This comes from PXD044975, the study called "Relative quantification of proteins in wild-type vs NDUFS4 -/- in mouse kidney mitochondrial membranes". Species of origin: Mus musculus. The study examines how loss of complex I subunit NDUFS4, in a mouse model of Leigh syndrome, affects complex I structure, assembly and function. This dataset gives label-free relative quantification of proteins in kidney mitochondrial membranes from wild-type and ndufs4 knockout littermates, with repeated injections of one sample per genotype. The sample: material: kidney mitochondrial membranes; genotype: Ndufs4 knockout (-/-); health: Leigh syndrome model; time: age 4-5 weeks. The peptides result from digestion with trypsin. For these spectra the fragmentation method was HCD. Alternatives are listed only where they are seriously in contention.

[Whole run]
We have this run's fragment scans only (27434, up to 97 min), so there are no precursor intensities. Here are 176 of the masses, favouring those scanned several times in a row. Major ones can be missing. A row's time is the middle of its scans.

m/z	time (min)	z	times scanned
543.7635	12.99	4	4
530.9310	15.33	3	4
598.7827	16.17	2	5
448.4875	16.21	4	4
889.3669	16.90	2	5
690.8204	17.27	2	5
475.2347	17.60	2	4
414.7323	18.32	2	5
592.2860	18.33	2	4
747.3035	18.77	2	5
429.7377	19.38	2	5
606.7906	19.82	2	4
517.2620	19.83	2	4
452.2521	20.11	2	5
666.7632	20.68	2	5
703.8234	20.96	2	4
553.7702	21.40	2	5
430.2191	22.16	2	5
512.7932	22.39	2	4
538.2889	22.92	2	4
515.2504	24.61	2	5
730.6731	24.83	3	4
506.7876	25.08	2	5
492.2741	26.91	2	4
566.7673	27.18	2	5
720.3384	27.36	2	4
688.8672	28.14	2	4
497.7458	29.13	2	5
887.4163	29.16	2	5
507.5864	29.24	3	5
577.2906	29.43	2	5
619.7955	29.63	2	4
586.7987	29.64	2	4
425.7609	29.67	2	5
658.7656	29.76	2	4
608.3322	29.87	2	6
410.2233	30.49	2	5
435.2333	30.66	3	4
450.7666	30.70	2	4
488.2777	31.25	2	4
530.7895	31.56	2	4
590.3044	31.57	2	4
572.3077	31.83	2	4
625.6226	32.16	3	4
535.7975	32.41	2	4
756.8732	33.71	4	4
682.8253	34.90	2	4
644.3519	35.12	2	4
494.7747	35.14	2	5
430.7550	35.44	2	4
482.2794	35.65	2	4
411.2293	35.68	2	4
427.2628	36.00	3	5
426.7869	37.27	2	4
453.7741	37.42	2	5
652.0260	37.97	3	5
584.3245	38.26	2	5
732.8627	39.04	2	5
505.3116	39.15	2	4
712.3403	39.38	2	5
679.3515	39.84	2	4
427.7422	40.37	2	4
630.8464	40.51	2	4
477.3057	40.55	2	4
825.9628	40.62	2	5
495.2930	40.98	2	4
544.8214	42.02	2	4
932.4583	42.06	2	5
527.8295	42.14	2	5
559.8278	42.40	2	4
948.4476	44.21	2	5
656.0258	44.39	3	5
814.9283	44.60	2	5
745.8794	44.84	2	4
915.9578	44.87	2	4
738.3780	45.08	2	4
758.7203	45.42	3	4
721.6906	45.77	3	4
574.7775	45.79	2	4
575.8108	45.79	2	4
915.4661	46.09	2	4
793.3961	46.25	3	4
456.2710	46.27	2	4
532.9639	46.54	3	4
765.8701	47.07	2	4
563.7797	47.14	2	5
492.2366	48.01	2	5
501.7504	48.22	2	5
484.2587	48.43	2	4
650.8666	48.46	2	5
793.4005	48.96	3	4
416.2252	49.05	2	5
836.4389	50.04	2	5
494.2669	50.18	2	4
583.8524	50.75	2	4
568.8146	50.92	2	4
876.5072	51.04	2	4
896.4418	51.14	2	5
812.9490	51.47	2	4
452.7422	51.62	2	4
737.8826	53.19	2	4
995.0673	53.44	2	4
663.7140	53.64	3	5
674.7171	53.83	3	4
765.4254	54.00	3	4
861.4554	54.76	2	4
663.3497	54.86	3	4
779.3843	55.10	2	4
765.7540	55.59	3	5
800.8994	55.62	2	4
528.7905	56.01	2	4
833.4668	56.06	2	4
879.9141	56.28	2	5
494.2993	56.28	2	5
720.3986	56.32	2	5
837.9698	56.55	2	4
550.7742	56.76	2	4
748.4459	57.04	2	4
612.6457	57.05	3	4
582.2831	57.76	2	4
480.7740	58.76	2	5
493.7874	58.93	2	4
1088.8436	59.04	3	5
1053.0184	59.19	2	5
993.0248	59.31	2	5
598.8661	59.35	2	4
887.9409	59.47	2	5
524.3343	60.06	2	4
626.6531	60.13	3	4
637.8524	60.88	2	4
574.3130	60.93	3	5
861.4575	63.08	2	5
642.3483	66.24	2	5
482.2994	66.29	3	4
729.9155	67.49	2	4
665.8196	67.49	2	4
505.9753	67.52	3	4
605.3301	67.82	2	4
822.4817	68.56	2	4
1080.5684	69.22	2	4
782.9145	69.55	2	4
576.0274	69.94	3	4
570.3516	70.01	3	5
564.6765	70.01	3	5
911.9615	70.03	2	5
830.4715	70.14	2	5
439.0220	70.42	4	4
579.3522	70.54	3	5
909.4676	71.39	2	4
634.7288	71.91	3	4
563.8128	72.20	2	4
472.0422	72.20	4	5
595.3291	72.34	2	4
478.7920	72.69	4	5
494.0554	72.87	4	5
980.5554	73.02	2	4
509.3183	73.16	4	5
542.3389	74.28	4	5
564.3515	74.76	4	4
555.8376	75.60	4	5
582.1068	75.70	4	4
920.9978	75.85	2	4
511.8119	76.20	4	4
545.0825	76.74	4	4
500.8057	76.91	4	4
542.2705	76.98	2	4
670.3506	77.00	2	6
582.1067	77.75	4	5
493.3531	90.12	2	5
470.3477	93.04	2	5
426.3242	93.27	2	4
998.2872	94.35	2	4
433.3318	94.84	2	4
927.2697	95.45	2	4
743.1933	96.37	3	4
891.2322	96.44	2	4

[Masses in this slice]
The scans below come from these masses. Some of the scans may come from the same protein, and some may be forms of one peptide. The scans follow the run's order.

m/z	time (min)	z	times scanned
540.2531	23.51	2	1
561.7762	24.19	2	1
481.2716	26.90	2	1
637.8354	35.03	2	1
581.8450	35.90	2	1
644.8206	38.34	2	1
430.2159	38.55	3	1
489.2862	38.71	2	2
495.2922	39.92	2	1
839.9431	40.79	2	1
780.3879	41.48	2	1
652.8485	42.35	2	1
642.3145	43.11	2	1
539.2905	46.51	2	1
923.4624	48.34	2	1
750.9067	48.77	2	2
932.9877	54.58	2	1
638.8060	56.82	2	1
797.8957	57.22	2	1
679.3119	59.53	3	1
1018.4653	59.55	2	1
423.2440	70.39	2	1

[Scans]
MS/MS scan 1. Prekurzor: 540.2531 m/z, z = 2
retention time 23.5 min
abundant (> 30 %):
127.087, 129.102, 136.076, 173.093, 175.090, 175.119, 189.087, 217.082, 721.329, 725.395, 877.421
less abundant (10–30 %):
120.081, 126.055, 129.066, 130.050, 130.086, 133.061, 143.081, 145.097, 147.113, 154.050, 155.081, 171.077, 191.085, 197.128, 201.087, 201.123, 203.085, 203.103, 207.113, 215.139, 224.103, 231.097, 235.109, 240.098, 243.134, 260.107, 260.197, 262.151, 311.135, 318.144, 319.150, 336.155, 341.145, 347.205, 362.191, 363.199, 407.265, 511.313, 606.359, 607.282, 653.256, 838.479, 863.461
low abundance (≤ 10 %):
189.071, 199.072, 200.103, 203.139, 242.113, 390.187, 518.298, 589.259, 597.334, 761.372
What it could be:
1. AMGVNMETAR [99%]
Protein: V-type proton ATPase subunit B, brain isoform (Atp6v1b2, P62814) (or a close relative)
Explained peaks:
a2	175.09
y1	175.12
b2	203.09
b3	260.11
y3	347.21
y5	607.28
y6	721.33
y8	877.42

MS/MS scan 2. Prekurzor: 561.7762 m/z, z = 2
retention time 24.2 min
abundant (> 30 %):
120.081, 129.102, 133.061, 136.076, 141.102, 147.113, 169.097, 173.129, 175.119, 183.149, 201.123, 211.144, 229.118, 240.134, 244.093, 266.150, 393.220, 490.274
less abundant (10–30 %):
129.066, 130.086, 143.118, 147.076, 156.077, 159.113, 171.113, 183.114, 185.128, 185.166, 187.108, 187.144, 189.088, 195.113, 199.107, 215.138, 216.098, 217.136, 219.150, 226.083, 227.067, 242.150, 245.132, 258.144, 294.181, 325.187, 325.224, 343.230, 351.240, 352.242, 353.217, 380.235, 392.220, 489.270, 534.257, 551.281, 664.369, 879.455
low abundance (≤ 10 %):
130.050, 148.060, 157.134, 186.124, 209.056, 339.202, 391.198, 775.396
What it could be:
1. DQSQIQEFK [99%]
Protein: Myosin regulatory light chain 12B (Myl12b, Q3THE2) (or a close relative)
Explained peaks:
immonium F	120.08
y1-H2O	129.10
y1-NH3	130.09
y1	147.11
a2	216.10
b2-H2O	226.08
b2-NH3	227.07
b2	244.09
y2	294.18
y4-NH3	534.26
y4	551.28
y5	664.37
y6-NH3	775.40
y7	879.46

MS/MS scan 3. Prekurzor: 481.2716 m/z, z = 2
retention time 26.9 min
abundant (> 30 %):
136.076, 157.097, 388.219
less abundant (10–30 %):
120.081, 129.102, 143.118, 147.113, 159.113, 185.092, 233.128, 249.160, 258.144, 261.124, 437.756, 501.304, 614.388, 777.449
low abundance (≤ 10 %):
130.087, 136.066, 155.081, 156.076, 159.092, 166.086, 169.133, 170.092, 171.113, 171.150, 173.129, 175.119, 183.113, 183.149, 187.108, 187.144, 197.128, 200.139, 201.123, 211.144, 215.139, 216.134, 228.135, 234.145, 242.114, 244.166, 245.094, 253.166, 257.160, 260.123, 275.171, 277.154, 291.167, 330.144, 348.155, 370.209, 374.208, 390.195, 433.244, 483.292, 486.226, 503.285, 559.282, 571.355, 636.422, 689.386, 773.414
What it could be:
1. SPYIIPGSK [99%]
Protein: D-amino-acid oxidase (Dao, P18894)
Explained peaks:
y1-H2O	129.10
y1-NH3	130.09
immonium Y	136.08
y1	147.11
PG internal	155.08
a2	157.10
IP-CO internal	183.15
b2	185.09
IP internal	211.14
y2-H2O	216.13
PY-CO internal	233.13
y2	234.15
PGS internal	242.11
YI-CO internal	249.16
PY internal	261.12
YI internal	277.15
y3	291.17
b3-H2O	330.14
b3	348.16
y4-H2O	370.21
PYI internal	374.21
y4	388.22
y8++	437.76
y5-H2O	483.29
y5	501.30
y6	614.39
y7	777.45

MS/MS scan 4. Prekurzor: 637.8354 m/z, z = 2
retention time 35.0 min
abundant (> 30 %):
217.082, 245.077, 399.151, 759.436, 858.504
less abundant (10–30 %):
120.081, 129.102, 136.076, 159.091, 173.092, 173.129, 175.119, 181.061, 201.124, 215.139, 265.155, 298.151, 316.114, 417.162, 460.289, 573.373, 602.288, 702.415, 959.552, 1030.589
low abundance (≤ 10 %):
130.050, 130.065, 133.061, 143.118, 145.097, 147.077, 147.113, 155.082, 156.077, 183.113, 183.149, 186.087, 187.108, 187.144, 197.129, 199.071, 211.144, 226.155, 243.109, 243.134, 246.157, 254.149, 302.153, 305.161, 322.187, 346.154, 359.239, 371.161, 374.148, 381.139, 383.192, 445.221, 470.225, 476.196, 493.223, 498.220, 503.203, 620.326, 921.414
What it could be:
1. DEATVGEITIAR [99%]
Protein: Metaxin-2 (Mtx2, O88441)
Explained peaks:
AT-CO internal	145.10
AT-H2O internal	155.08
AT internal	173.09
TV-CO internal	173.13
y1	175.12
TV-H2O internal	183.11
IT-CO internal	187.14
IT-H2O internal	197.13
TV internal	201.12
IT internal	215.14
a2	217.08
EI internal	243.13
b2	245.08
y2	246.16
b3	316.11
y3	359.24
b4-H2O	399.15
b4	417.16
y4	460.29
b5-H2O	498.22
y5	573.37
y6	702.42
y7	759.44
y8	858.50
y9	959.55
y10	1030.59

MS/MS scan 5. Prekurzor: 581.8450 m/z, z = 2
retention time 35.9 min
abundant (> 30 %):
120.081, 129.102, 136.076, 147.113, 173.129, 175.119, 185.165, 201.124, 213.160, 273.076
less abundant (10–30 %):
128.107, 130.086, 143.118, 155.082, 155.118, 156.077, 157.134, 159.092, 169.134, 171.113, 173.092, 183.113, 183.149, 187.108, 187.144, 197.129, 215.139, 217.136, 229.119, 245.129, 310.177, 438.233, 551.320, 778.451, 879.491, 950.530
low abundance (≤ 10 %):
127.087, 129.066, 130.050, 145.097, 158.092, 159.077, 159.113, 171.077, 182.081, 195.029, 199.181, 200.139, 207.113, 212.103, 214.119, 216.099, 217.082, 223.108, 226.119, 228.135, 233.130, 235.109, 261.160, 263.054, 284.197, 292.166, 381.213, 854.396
What it could be:
1. LVATGGIIGYAK [99%]
Protein: Transmembrane protein 14C (Tmem14c, Q9CQN6)
Explained peaks:
y1-H2O	129.10
y1-NH3	130.09
immonium Y	136.08
y1	147.11
a2	185.17
y2-H2O	200.14
y2-NH3	201.12
b2	213.16
TGG internal	216.10
GGI internal	228.14
b3	284.20
y3	381.21
y4	438.23
y5	551.32
y8	778.45
y9	879.49
y10	950.53

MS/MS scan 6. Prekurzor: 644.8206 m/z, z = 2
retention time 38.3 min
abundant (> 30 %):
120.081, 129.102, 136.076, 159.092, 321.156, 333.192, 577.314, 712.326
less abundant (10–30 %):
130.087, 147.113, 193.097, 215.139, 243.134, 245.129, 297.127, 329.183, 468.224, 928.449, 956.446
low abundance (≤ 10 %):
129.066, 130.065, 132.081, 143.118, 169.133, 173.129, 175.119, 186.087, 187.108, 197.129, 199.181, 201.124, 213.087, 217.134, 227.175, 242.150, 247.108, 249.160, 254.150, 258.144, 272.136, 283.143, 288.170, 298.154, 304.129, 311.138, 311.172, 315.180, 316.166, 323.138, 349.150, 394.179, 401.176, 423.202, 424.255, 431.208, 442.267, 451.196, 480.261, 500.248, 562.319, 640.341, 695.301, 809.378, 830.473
What it could be:
1. RDEVPDPFWK [99%]
Protein: D-amino-acid oxidase (Dao, P18894)
Explained peaks:
immonium F	120.08
y1-H2O	129.10
y1-NH3	130.09
y1	147.11
immonium W	159.09
VP-CO internal	169.13
VP internal	197.13
PD internal	213.09
PF-CO internal	217.13
PF internal	245.13
b2	272.14
y2-H2O	315.18
y2-NH3	316.17
y2	333.19
b3	401.18
PFW internal	431.21
y3	480.26
b4	500.25
y4	577.31
b6-NH3	695.30
b6	712.33
b7	809.38
a8	928.45
b8	956.45

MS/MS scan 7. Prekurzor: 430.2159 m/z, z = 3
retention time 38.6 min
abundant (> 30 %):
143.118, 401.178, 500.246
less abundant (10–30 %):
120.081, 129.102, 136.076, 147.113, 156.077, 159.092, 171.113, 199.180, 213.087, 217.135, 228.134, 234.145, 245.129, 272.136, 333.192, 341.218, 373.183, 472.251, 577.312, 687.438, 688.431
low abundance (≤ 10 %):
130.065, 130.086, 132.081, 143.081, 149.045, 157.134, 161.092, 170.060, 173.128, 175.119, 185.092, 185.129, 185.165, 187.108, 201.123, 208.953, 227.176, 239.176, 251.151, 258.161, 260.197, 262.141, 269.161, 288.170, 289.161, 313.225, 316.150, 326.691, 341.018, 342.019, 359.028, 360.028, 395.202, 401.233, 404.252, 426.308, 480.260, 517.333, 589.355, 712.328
Same neutral mass as scan 6, at another charge and at about the same time. Recurring here: that scan's b2, b3, b4, b6, y1, y2, y3 and y4.
What it could be:
1. RDEVPDPFWK [99%]
Protein: D-amino-acid oxidase (Dao, P18894)
Explained peaks:
immonium F	120.08
y1-H2O	129.10
y1-NH3	130.09
y1	147.11
immonium W	159.09
b2	272.14
y4++	289.16
y2	333.19
a3	373.18
y6++	395.20
b3	401.18
a4	472.25
y3	480.26
b4	500.25
y4	577.31
b6	712.33

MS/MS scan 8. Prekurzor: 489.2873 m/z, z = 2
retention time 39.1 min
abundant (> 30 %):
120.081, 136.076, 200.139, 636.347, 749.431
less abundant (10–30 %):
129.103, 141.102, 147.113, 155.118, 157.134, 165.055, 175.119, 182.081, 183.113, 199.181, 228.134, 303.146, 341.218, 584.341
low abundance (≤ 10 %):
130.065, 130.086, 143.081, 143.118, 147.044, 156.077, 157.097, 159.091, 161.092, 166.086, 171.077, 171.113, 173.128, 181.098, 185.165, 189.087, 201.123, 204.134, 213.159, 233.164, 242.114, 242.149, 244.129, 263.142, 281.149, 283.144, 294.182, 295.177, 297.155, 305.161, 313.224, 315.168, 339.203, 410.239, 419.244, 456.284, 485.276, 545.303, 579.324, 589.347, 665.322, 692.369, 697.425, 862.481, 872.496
What it could be:
1. DKLVGAIVY [75%]
2. something else [25%]
Protein: Glycerol-3-phosphate dehydrogenase, mitochondrial (Gpd2, Q64521), if the peptide is right
Explained peaks:
immonium Y	136.08
y1	182.08
b2	244.13
y2-H2O	263.14
y2	281.15
b3-H2O	339.20
b4	456.28
b6	584.34
b7	697.43

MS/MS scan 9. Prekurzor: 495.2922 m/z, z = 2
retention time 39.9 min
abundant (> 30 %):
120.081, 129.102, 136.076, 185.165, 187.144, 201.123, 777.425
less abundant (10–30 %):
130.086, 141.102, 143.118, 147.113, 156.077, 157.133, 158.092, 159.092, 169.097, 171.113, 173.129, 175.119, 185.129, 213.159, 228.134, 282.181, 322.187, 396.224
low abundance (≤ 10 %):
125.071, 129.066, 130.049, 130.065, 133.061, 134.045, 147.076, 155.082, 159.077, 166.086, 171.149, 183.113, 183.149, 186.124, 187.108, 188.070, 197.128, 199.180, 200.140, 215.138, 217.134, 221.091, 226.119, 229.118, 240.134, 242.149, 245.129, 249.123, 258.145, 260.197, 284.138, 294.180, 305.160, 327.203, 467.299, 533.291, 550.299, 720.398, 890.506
What it could be:
1. VIGGLVEFR [99%]
Protein: Acyl-coenzyme A amino acid N-acyltransferase 1 (Acnat1, A2AKK5)
Explained peaks:
immonium F	120.08
y1-NH3	158.09
y1	175.12
a2	185.17
b2	213.16
IGG internal	228.13
y2-NH3	305.16
y2	322.19
b4	327.20
y4	550.30
y6	720.40
y7	777.43
y8	890.51

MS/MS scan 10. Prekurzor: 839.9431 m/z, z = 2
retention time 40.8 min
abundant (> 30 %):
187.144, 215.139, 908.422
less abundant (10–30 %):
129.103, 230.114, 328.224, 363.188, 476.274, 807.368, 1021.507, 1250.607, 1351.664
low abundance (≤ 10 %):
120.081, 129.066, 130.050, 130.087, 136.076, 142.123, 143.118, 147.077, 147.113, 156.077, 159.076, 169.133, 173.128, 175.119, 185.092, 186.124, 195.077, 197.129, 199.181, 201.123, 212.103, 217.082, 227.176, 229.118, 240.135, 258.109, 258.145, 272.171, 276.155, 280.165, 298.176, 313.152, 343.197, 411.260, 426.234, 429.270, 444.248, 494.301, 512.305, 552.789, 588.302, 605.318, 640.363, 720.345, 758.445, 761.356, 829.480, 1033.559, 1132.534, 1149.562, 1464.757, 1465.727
What it could be:
1. TILTTQLTSDELSEK [99%]
Protein: Metaxin-2 (Mtx2, O88441)
Explained peaks:
y1-H2O	129.10
y1-NH3	130.09
y1	147.11
LS-CO internal	173.13
a2	187.14
b2-H2O	197.13
IL-CO internal	199.18
LS internal	201.12
TQ-H2O internal	212.10
b2	215.14
SE internal	217.08
IL internal	227.18
TQ internal	230.11
y2-H2O	258.15
y2	276.16
b3	328.22
TQL internal	343.20
y3	363.19
b4-H2O	411.26
b4	429.27
LTTQ internal	444.25
y4	476.27
b5-H2O	512.31
y5	605.32
b6-H2O	640.36
y6	720.35
y7	807.37
y8	908.42
y9	1021.51
y10-NH3	1132.53
y10	1149.56
y11	1250.61
y12	1351.66
y13	1464.76

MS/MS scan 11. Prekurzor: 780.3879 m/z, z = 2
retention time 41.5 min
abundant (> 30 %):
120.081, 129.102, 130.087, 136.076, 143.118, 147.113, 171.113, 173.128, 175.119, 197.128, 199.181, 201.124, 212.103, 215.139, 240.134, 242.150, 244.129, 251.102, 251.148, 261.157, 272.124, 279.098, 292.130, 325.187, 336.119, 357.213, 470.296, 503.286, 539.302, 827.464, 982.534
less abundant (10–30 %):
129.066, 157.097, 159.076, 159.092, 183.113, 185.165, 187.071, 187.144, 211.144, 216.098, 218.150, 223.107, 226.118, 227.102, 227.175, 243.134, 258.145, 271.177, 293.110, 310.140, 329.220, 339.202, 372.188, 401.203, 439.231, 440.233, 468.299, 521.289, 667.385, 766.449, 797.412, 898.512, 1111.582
What it could be:
1. DYGLESEVAQHLAK [99%]
Protein: Glycerol-3-phosphate dehydrogenase, mitochondrial (Gpd2, Q64521)
Explained peaks:
y1-H2O	129.10
y1-NH3	130.09
immonium Y	136.08
y1	147.11
y2-NH3	201.12
y2	218.15
a2	251.10
b2	279.10
b3	336.12
y4	468.30
y6	667.39
y7	766.45
y9	982.53
y10	1111.58

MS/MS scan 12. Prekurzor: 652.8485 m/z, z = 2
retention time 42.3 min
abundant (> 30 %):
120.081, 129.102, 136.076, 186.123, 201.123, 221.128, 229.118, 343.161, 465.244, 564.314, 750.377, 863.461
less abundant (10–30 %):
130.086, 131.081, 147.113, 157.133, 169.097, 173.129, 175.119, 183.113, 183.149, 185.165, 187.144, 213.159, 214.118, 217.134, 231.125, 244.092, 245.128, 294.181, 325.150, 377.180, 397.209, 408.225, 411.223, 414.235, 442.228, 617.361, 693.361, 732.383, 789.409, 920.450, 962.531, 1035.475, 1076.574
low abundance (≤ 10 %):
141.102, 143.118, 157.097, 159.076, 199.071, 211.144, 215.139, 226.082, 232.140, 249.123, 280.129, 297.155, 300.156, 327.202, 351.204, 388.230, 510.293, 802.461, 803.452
What it could be:
1. VENVLGEVGGGFK [99%]
Protein: Complex I assembly factor ACAD9, mitochondrial (Acad9, Q8JZN5)
Explained peaks:
immonium F	120.08
y1-H2O	129.10
y1-NH3	130.09
y1	147.11
VG internal	157.10
VL-CO internal	185.17
NV-CO internal	186.12
a2	201.12
VL internal	213.16
NV internal	214.12
EN-H2O internal	226.08
b2	229.12
EN internal	244.09
y2	294.18
LGE internal	300.16
b3-H2O	325.15
NVL internal	327.20
b3	343.16
y3	351.20
y4	408.23
a4	414.24
b4	442.23
y5	465.24
y6	564.31
y7	693.36
y8	750.38
y9	863.46
y10	962.53
y11	1076.57

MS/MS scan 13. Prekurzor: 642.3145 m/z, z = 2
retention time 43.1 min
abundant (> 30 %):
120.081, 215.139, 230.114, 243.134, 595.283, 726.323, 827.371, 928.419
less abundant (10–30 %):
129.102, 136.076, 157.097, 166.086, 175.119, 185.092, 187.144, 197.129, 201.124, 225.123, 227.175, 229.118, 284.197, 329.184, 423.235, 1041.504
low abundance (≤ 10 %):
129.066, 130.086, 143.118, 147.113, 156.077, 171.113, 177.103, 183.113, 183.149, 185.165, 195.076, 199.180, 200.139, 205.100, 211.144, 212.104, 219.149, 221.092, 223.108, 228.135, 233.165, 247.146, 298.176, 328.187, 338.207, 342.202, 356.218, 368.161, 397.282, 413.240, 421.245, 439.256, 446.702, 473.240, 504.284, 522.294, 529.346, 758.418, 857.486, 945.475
What it could be:
1. ELLTTMGDRFT [90%]
Protein: Myosin regulatory light chain 12B (Myl12b, Q3THE2) (or a close relative)
Explained peaks:
immonium F	120.08
LL-CO internal	199.18
a2	215.14
b2-H2O	225.12
LL internal	227.18
b2	243.13
b3-H2O	338.21
b3	356.22
y3	423.24
b4-H2O	439.26
y5	595.28
y6	726.32
y7	827.37
y8	928.42
y9	1041.50

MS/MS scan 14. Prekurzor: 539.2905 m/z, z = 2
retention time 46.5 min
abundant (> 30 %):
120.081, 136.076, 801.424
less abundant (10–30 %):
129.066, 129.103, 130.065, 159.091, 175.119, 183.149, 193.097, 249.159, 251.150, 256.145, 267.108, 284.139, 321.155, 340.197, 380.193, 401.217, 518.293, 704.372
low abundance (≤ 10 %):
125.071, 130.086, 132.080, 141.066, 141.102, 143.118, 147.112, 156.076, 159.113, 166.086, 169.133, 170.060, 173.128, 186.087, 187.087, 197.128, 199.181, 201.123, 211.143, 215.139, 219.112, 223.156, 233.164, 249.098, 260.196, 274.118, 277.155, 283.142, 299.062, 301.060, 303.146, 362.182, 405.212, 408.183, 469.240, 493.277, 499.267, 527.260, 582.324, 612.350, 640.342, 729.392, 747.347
What it could be:
1. YLPWLTER [98%]
Protein: D-amino-acid oxidase (Dao, P18894)
Explained peaks:
immonium Y	136.08
immonium W	159.09
y1	175.12
a2	249.16
b2	277.16
y6++	401.22
y3	405.21
y4	518.29
y5	704.37
y6	801.42

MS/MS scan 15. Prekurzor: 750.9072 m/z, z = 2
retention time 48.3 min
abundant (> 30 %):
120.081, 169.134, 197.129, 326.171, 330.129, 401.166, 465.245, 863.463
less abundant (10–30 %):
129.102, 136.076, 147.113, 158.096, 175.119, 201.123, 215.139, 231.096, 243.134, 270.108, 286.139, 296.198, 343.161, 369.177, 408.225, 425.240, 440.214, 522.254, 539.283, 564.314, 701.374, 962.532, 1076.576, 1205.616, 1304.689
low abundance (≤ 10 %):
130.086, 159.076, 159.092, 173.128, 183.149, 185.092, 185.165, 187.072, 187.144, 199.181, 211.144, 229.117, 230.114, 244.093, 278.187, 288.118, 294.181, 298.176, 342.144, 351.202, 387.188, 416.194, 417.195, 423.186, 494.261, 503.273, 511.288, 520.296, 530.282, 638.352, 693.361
Against scan 12, the neutral mass is about 196.12 Da heavier. The peaks in common include that scan's y3, y4, y5, y6, y7, y9, y10 and y11. Shifted by that mass: that scan's b2 to 425.24 (b4 here), b3 to 539.28 (b5 here), b4 to 638.35 (b6 here).
What it could be:
1. VPVENVLGEVGGGFK [99%]
Protein: Complex I assembly factor ACAD9, mitochondrial (Acad9, Q8JZN5)
Explained peaks:
immonium F	120.08
y1-H2O	129.10
y1-NH3	130.09
y1	147.11
GE-CO internal	159.08
a2	169.13
GE internal	187.07
b2	197.13
VE-CO internal	201.12
VE internal	229.12
EN internal	244.09
b3-H2O	278.19
GEV internal	286.14
y2	294.18
b3	296.20
PVE internal	326.17
VEN internal	343.16
y3	351.20
y4	408.23
b4	425.24
PVEN internal	440.21
y5	465.25
a5	511.29
b5-NH3	522.25
y11-NH3++	530.28
b5	539.28
y6	564.31
b6	638.35
y7	693.36
y14++	701.37
y9	863.46
y10	962.53
y11	1076.58
y12	1205.62
y13	1304.69

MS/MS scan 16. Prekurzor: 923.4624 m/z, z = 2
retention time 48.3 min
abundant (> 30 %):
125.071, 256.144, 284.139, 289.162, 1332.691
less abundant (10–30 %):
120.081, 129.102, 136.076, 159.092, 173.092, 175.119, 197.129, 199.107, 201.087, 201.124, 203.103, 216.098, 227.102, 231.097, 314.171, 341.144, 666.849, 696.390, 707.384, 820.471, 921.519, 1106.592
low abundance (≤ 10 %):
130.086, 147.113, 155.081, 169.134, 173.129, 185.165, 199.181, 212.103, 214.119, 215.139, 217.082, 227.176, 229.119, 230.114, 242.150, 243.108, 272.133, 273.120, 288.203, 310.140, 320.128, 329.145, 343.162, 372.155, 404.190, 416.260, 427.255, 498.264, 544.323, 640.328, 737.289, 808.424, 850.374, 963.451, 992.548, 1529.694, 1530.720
What it could be:
1. TEPWPENATLYQQLR [99%]
Protein: Metaxin-2 (Mtx2, O88441)
Explained peaks:
immonium Y	136.08
immonium W	159.09
y1	175.12
a2	203.10
b2	231.10
y2	288.20
b3-H2O	310.14
PEN internal	341.14
y3	416.26
y4	544.32
y11++	666.85
y5	707.38
y13++	808.42
y6	820.47
y7	921.52
y8	992.55
y9	1106.59
y11	1332.69

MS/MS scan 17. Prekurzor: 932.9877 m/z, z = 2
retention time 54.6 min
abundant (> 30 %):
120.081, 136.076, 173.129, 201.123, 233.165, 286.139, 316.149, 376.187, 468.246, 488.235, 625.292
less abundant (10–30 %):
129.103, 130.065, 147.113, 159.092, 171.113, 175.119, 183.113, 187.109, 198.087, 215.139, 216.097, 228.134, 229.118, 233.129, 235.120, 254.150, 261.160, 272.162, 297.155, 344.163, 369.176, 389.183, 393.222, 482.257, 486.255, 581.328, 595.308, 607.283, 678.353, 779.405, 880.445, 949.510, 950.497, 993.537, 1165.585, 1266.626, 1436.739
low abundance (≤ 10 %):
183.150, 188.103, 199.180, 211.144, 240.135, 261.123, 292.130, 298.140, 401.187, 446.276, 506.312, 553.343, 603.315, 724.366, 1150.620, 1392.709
What it could be:
1. TVDLGLTGDLGVVHPSLGD [99%]
Protein: Complex I assembly factor ACAD9, mitochondrial (Acad9, Q8JZN5)
Explained peaks:
LG internal	171.11
a2	173.13
b2-H2O	183.11
b2	201.12
LT internal	215.14
DL internal	229.12
HP internal	235.12
GLT-H2O internal	254.15
GLT internal	272.16
y3-H2O	286.14
b3-H2O	298.14
b3	316.15
GVVH internal	393.22
b5-H2O	468.25
b5	486.26
y5	488.24
b6-H2O	581.33
y6-H2O	607.28
y6	625.29
y7	724.37
y9	880.45
y10	993.54
y12	1165.59
y13	1266.63
y15	1436.74

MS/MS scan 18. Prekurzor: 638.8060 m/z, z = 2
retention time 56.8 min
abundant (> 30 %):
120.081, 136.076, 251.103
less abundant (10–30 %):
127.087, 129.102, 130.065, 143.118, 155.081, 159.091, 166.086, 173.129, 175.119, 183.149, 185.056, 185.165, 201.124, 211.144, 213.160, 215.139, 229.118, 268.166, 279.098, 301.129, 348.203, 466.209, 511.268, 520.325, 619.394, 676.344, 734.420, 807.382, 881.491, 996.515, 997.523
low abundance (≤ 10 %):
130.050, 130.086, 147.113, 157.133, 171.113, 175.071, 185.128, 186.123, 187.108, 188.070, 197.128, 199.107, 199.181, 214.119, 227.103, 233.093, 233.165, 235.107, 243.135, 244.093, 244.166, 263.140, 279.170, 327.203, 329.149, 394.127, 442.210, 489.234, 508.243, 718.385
What it could be:
1. DSGPLMPLHYF [85%]
2. something else [15%]
Protein: Transmembrane protein 14C (Tmem14c, Q9CQN6)
Explained peaks:
immonium F	120.08
immonium Y	136.08
y1	166.09
a2	175.07
b2-H2O	185.06
GPL internal	268.17
y2	329.15
PLH internal	348.20
y3	466.21
PLHY internal	511.27
y5	676.34
y6	807.38

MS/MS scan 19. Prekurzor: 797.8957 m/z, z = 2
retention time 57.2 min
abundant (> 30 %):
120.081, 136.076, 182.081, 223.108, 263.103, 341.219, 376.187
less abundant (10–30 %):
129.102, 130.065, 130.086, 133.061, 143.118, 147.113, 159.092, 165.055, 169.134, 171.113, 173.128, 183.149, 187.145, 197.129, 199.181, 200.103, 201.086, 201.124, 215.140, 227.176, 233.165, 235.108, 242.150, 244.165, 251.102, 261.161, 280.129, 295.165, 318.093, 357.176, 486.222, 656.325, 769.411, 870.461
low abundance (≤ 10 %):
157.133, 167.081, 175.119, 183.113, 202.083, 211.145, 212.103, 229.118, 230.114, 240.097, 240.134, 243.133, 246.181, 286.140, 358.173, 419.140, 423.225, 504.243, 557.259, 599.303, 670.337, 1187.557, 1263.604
What it could be:
1. AVVGEEALTSDDLLY [99%]
Protein: V-type proton ATPase subunit B, brain isoform (Atp6v1b2, P62814)
Explained peaks:
immonium Y	136.08
a2	143.12
b2	171.11
y1	182.08
VGE internal	286.14
y2	295.17
SDD internal	318.09
TSDD internal	419.14
b7	656.33
b8	769.41
b9	870.46
b12	1187.56

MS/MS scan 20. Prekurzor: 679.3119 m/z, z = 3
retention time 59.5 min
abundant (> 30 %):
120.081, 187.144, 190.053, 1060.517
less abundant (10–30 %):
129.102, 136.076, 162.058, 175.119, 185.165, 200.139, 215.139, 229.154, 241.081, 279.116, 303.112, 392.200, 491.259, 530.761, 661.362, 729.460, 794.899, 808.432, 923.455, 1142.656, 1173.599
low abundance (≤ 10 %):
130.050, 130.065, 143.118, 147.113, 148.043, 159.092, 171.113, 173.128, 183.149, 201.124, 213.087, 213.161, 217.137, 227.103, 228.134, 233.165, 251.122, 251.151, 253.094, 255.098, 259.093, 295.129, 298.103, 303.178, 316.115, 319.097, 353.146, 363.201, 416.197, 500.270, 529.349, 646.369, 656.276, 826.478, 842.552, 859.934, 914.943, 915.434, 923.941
What it could be:
1. (+42.01)-M(+15.99)EEGMNILHDFGIQSTR [99%]
Protein: Glucose-6-phosphatase catalytic subunit 1 (G6pc1, P35576)
Explained peaks:
immonium F	120.08
GI-CO internal	143.12
a1	162.06
GI internal	171.11
y1	175.12
b1	190.05
NI-CO internal	200.14
NI internal	228.13
EE-H2O internal	241.08
LH internal	251.15
HD internal	253.09
b2-CH4SO	255.10
EE internal	259.09
EEG-H2O internal	298.10
GMN internal	303.11
EEG internal	316.12
b2	319.10
y3	363.20
GMNI internal	416.20
y4	491.26
y9++	530.76
y6	661.36
y14++	794.90
y7	808.43
y16-H2O++	914.94
y16-NH3++	915.43
y8	923.46
y16++	923.94
y9	1060.52
y10	1173.60

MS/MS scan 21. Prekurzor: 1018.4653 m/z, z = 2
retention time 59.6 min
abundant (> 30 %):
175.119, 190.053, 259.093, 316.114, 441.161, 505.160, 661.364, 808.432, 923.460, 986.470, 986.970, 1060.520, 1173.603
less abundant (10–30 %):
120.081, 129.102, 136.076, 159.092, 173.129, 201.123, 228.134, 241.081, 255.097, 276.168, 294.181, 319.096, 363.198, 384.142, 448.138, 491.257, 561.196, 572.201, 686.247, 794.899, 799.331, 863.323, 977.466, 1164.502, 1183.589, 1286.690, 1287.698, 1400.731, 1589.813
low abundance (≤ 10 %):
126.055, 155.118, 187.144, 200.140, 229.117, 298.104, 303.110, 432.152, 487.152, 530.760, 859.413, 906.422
The same neutral mass as scan 20, at another charge and at about the same time. The peaks in common include scan 20's y4, y6, y7, y8, y9, y9++, y10 and y14++.
What it could be:
1. (+42.01)-M(+15.99)EEGMNILHDFGIQSTR [99%]
Protein: Glucose-6-phosphatase catalytic subunit 1 (G6pc1, P35576)
Explained peaks:
immonium F	120.08
y1	175.12
b1	190.05
NI-CO internal	200.14
NI internal	228.13
EE-H2O internal	241.08
b2-CH4SO	255.10
EE internal	259.09
y2	276.17
EEG-H2O internal	298.10
GMN internal	303.11
EEG internal	316.11
b2	319.10
y3	363.20
b3-CH4SO	384.14
EGMN internal	432.15
b4-CH4SO	441.16
b3	448.14
b4-H2O	487.15
y4	491.26
b4	505.16
y9++	530.76
b5-CH4SO	572.20
y6	661.36
b6-CH4SO	686.25
y14++	794.90
b7-CH4SO	799.33
y7	808.43
y15++	859.41
b7	863.32
y8-NH3	906.42
y8	923.46
p-CH4SO++	986.47
p-CH4SO++ M+1	986.97
y9	1060.52
b10-CH4SO	1164.50
y10	1173.60
y11	1286.69
y11 M+1	1287.70
y12	1400.73

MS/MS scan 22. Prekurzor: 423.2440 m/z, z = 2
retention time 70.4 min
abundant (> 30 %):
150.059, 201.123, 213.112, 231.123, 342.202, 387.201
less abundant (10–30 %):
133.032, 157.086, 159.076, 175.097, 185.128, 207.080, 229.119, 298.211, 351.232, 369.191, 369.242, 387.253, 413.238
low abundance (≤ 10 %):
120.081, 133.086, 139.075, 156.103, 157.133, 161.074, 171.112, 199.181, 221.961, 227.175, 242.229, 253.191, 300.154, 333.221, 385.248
What it could be:
1. DLAILLGM [98%]
Protein: Peroxiredoxin-6 (Prdx6, O08709)
Explained peaks:
y1	150.06
a2	201.12
y2	207.08
b2	229.12
LAI internal	298.21
b3	300.15
b4	413.24

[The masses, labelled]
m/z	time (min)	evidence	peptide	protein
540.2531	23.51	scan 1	AMGVNMETAR	Atp6v1b2 (or a close relative)
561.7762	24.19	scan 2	DQSQIQEFK	Myl12b (or a close relative)
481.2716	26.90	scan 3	SPYIIPGSK	Dao
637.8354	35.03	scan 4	DEATVGEITIAR	Mtx2
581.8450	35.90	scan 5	LVATGGIIGYAK	Tmem14c
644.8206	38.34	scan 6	RDEVPDPFWK	Dao
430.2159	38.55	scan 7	RDEVPDPFWK	Dao
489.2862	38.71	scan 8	DKLVGAIVY (uncertain)	Gpd2, if the peptide is right
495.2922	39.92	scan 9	VIGGLVEFR	Acnat1
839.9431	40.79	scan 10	TILTTQLTSDELSEK	Mtx2
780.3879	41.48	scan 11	DYGLESEVAQHLAK	Gpd2
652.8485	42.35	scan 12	VENVLGEVGGGFK	Acad9
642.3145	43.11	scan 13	ELLTTMGDRFT	Myl12b (or a close relative)
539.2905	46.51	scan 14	YLPWLTER	Dao
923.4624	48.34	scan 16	TEPWPENATLYQQLR	Mtx2
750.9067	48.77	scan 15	VPVENVLGEVGGGFK	Acad9
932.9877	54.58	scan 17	TVDLGLTGDLGVVHPSLGD	Acad9
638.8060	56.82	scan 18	DSGPLMPLHYF	Tmem14c
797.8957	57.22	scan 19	AVVGEEALTSDDLLY	Atp6v1b2
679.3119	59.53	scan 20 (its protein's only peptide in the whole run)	(+42.01)-M(+15.99)EEGMNILHDFGIQSTR	G6pc1 (rests on one peptide)
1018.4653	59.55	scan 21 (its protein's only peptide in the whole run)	(+42.01)-M(+15.99)EEGMNILHDFGIQSTR	G6pc1 (rests on one peptide)
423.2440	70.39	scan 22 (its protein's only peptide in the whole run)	DLAILLGM	Prdx6 (rests on one peptide)

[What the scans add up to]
- Scans 1 and 19: 2 peptides of V-type proton ATPase subunit B, brain isoform (Atp6v1b2, P62814). These scans cover residues 233-242 and 437-451 of its 511 residues. 1 of the peptides could also come from a close relative.
- Scans 2 and 13: 2 peptides of Myosin regulatory light chain 12B (Myl12b, Q3THE2). These scans cover residues 27-35 and 125-135 of its 172 residues. Each could also come from a close relative.
- Scans 3, 6, 7 and 14: 3 peptides of D-amino-acid oxidase (Dao, P18894). These scans cover residues 98-107, 143-150 and 224-232 of its 345 residues.
- Scans 4, 10 and 16: 3 peptides of Metaxin-2 (Mtx2, O88441). These scans cover residues 15-29, 133-144 and 221-235 of its 263 residues.
- Scans 5 and 18: 2 peptides of Transmembrane protein 14C (Tmem14c, Q9CQN6). These scans cover residues 4-14 and 21-32 of its 114 residues.
- Scans 12, 15 and 17: 3 peptides of Complex I assembly factor ACAD9, mitochondrial (Acad9, Q8JZN5). These scans cover residues 284-298 and 482-500 of its 625 residues.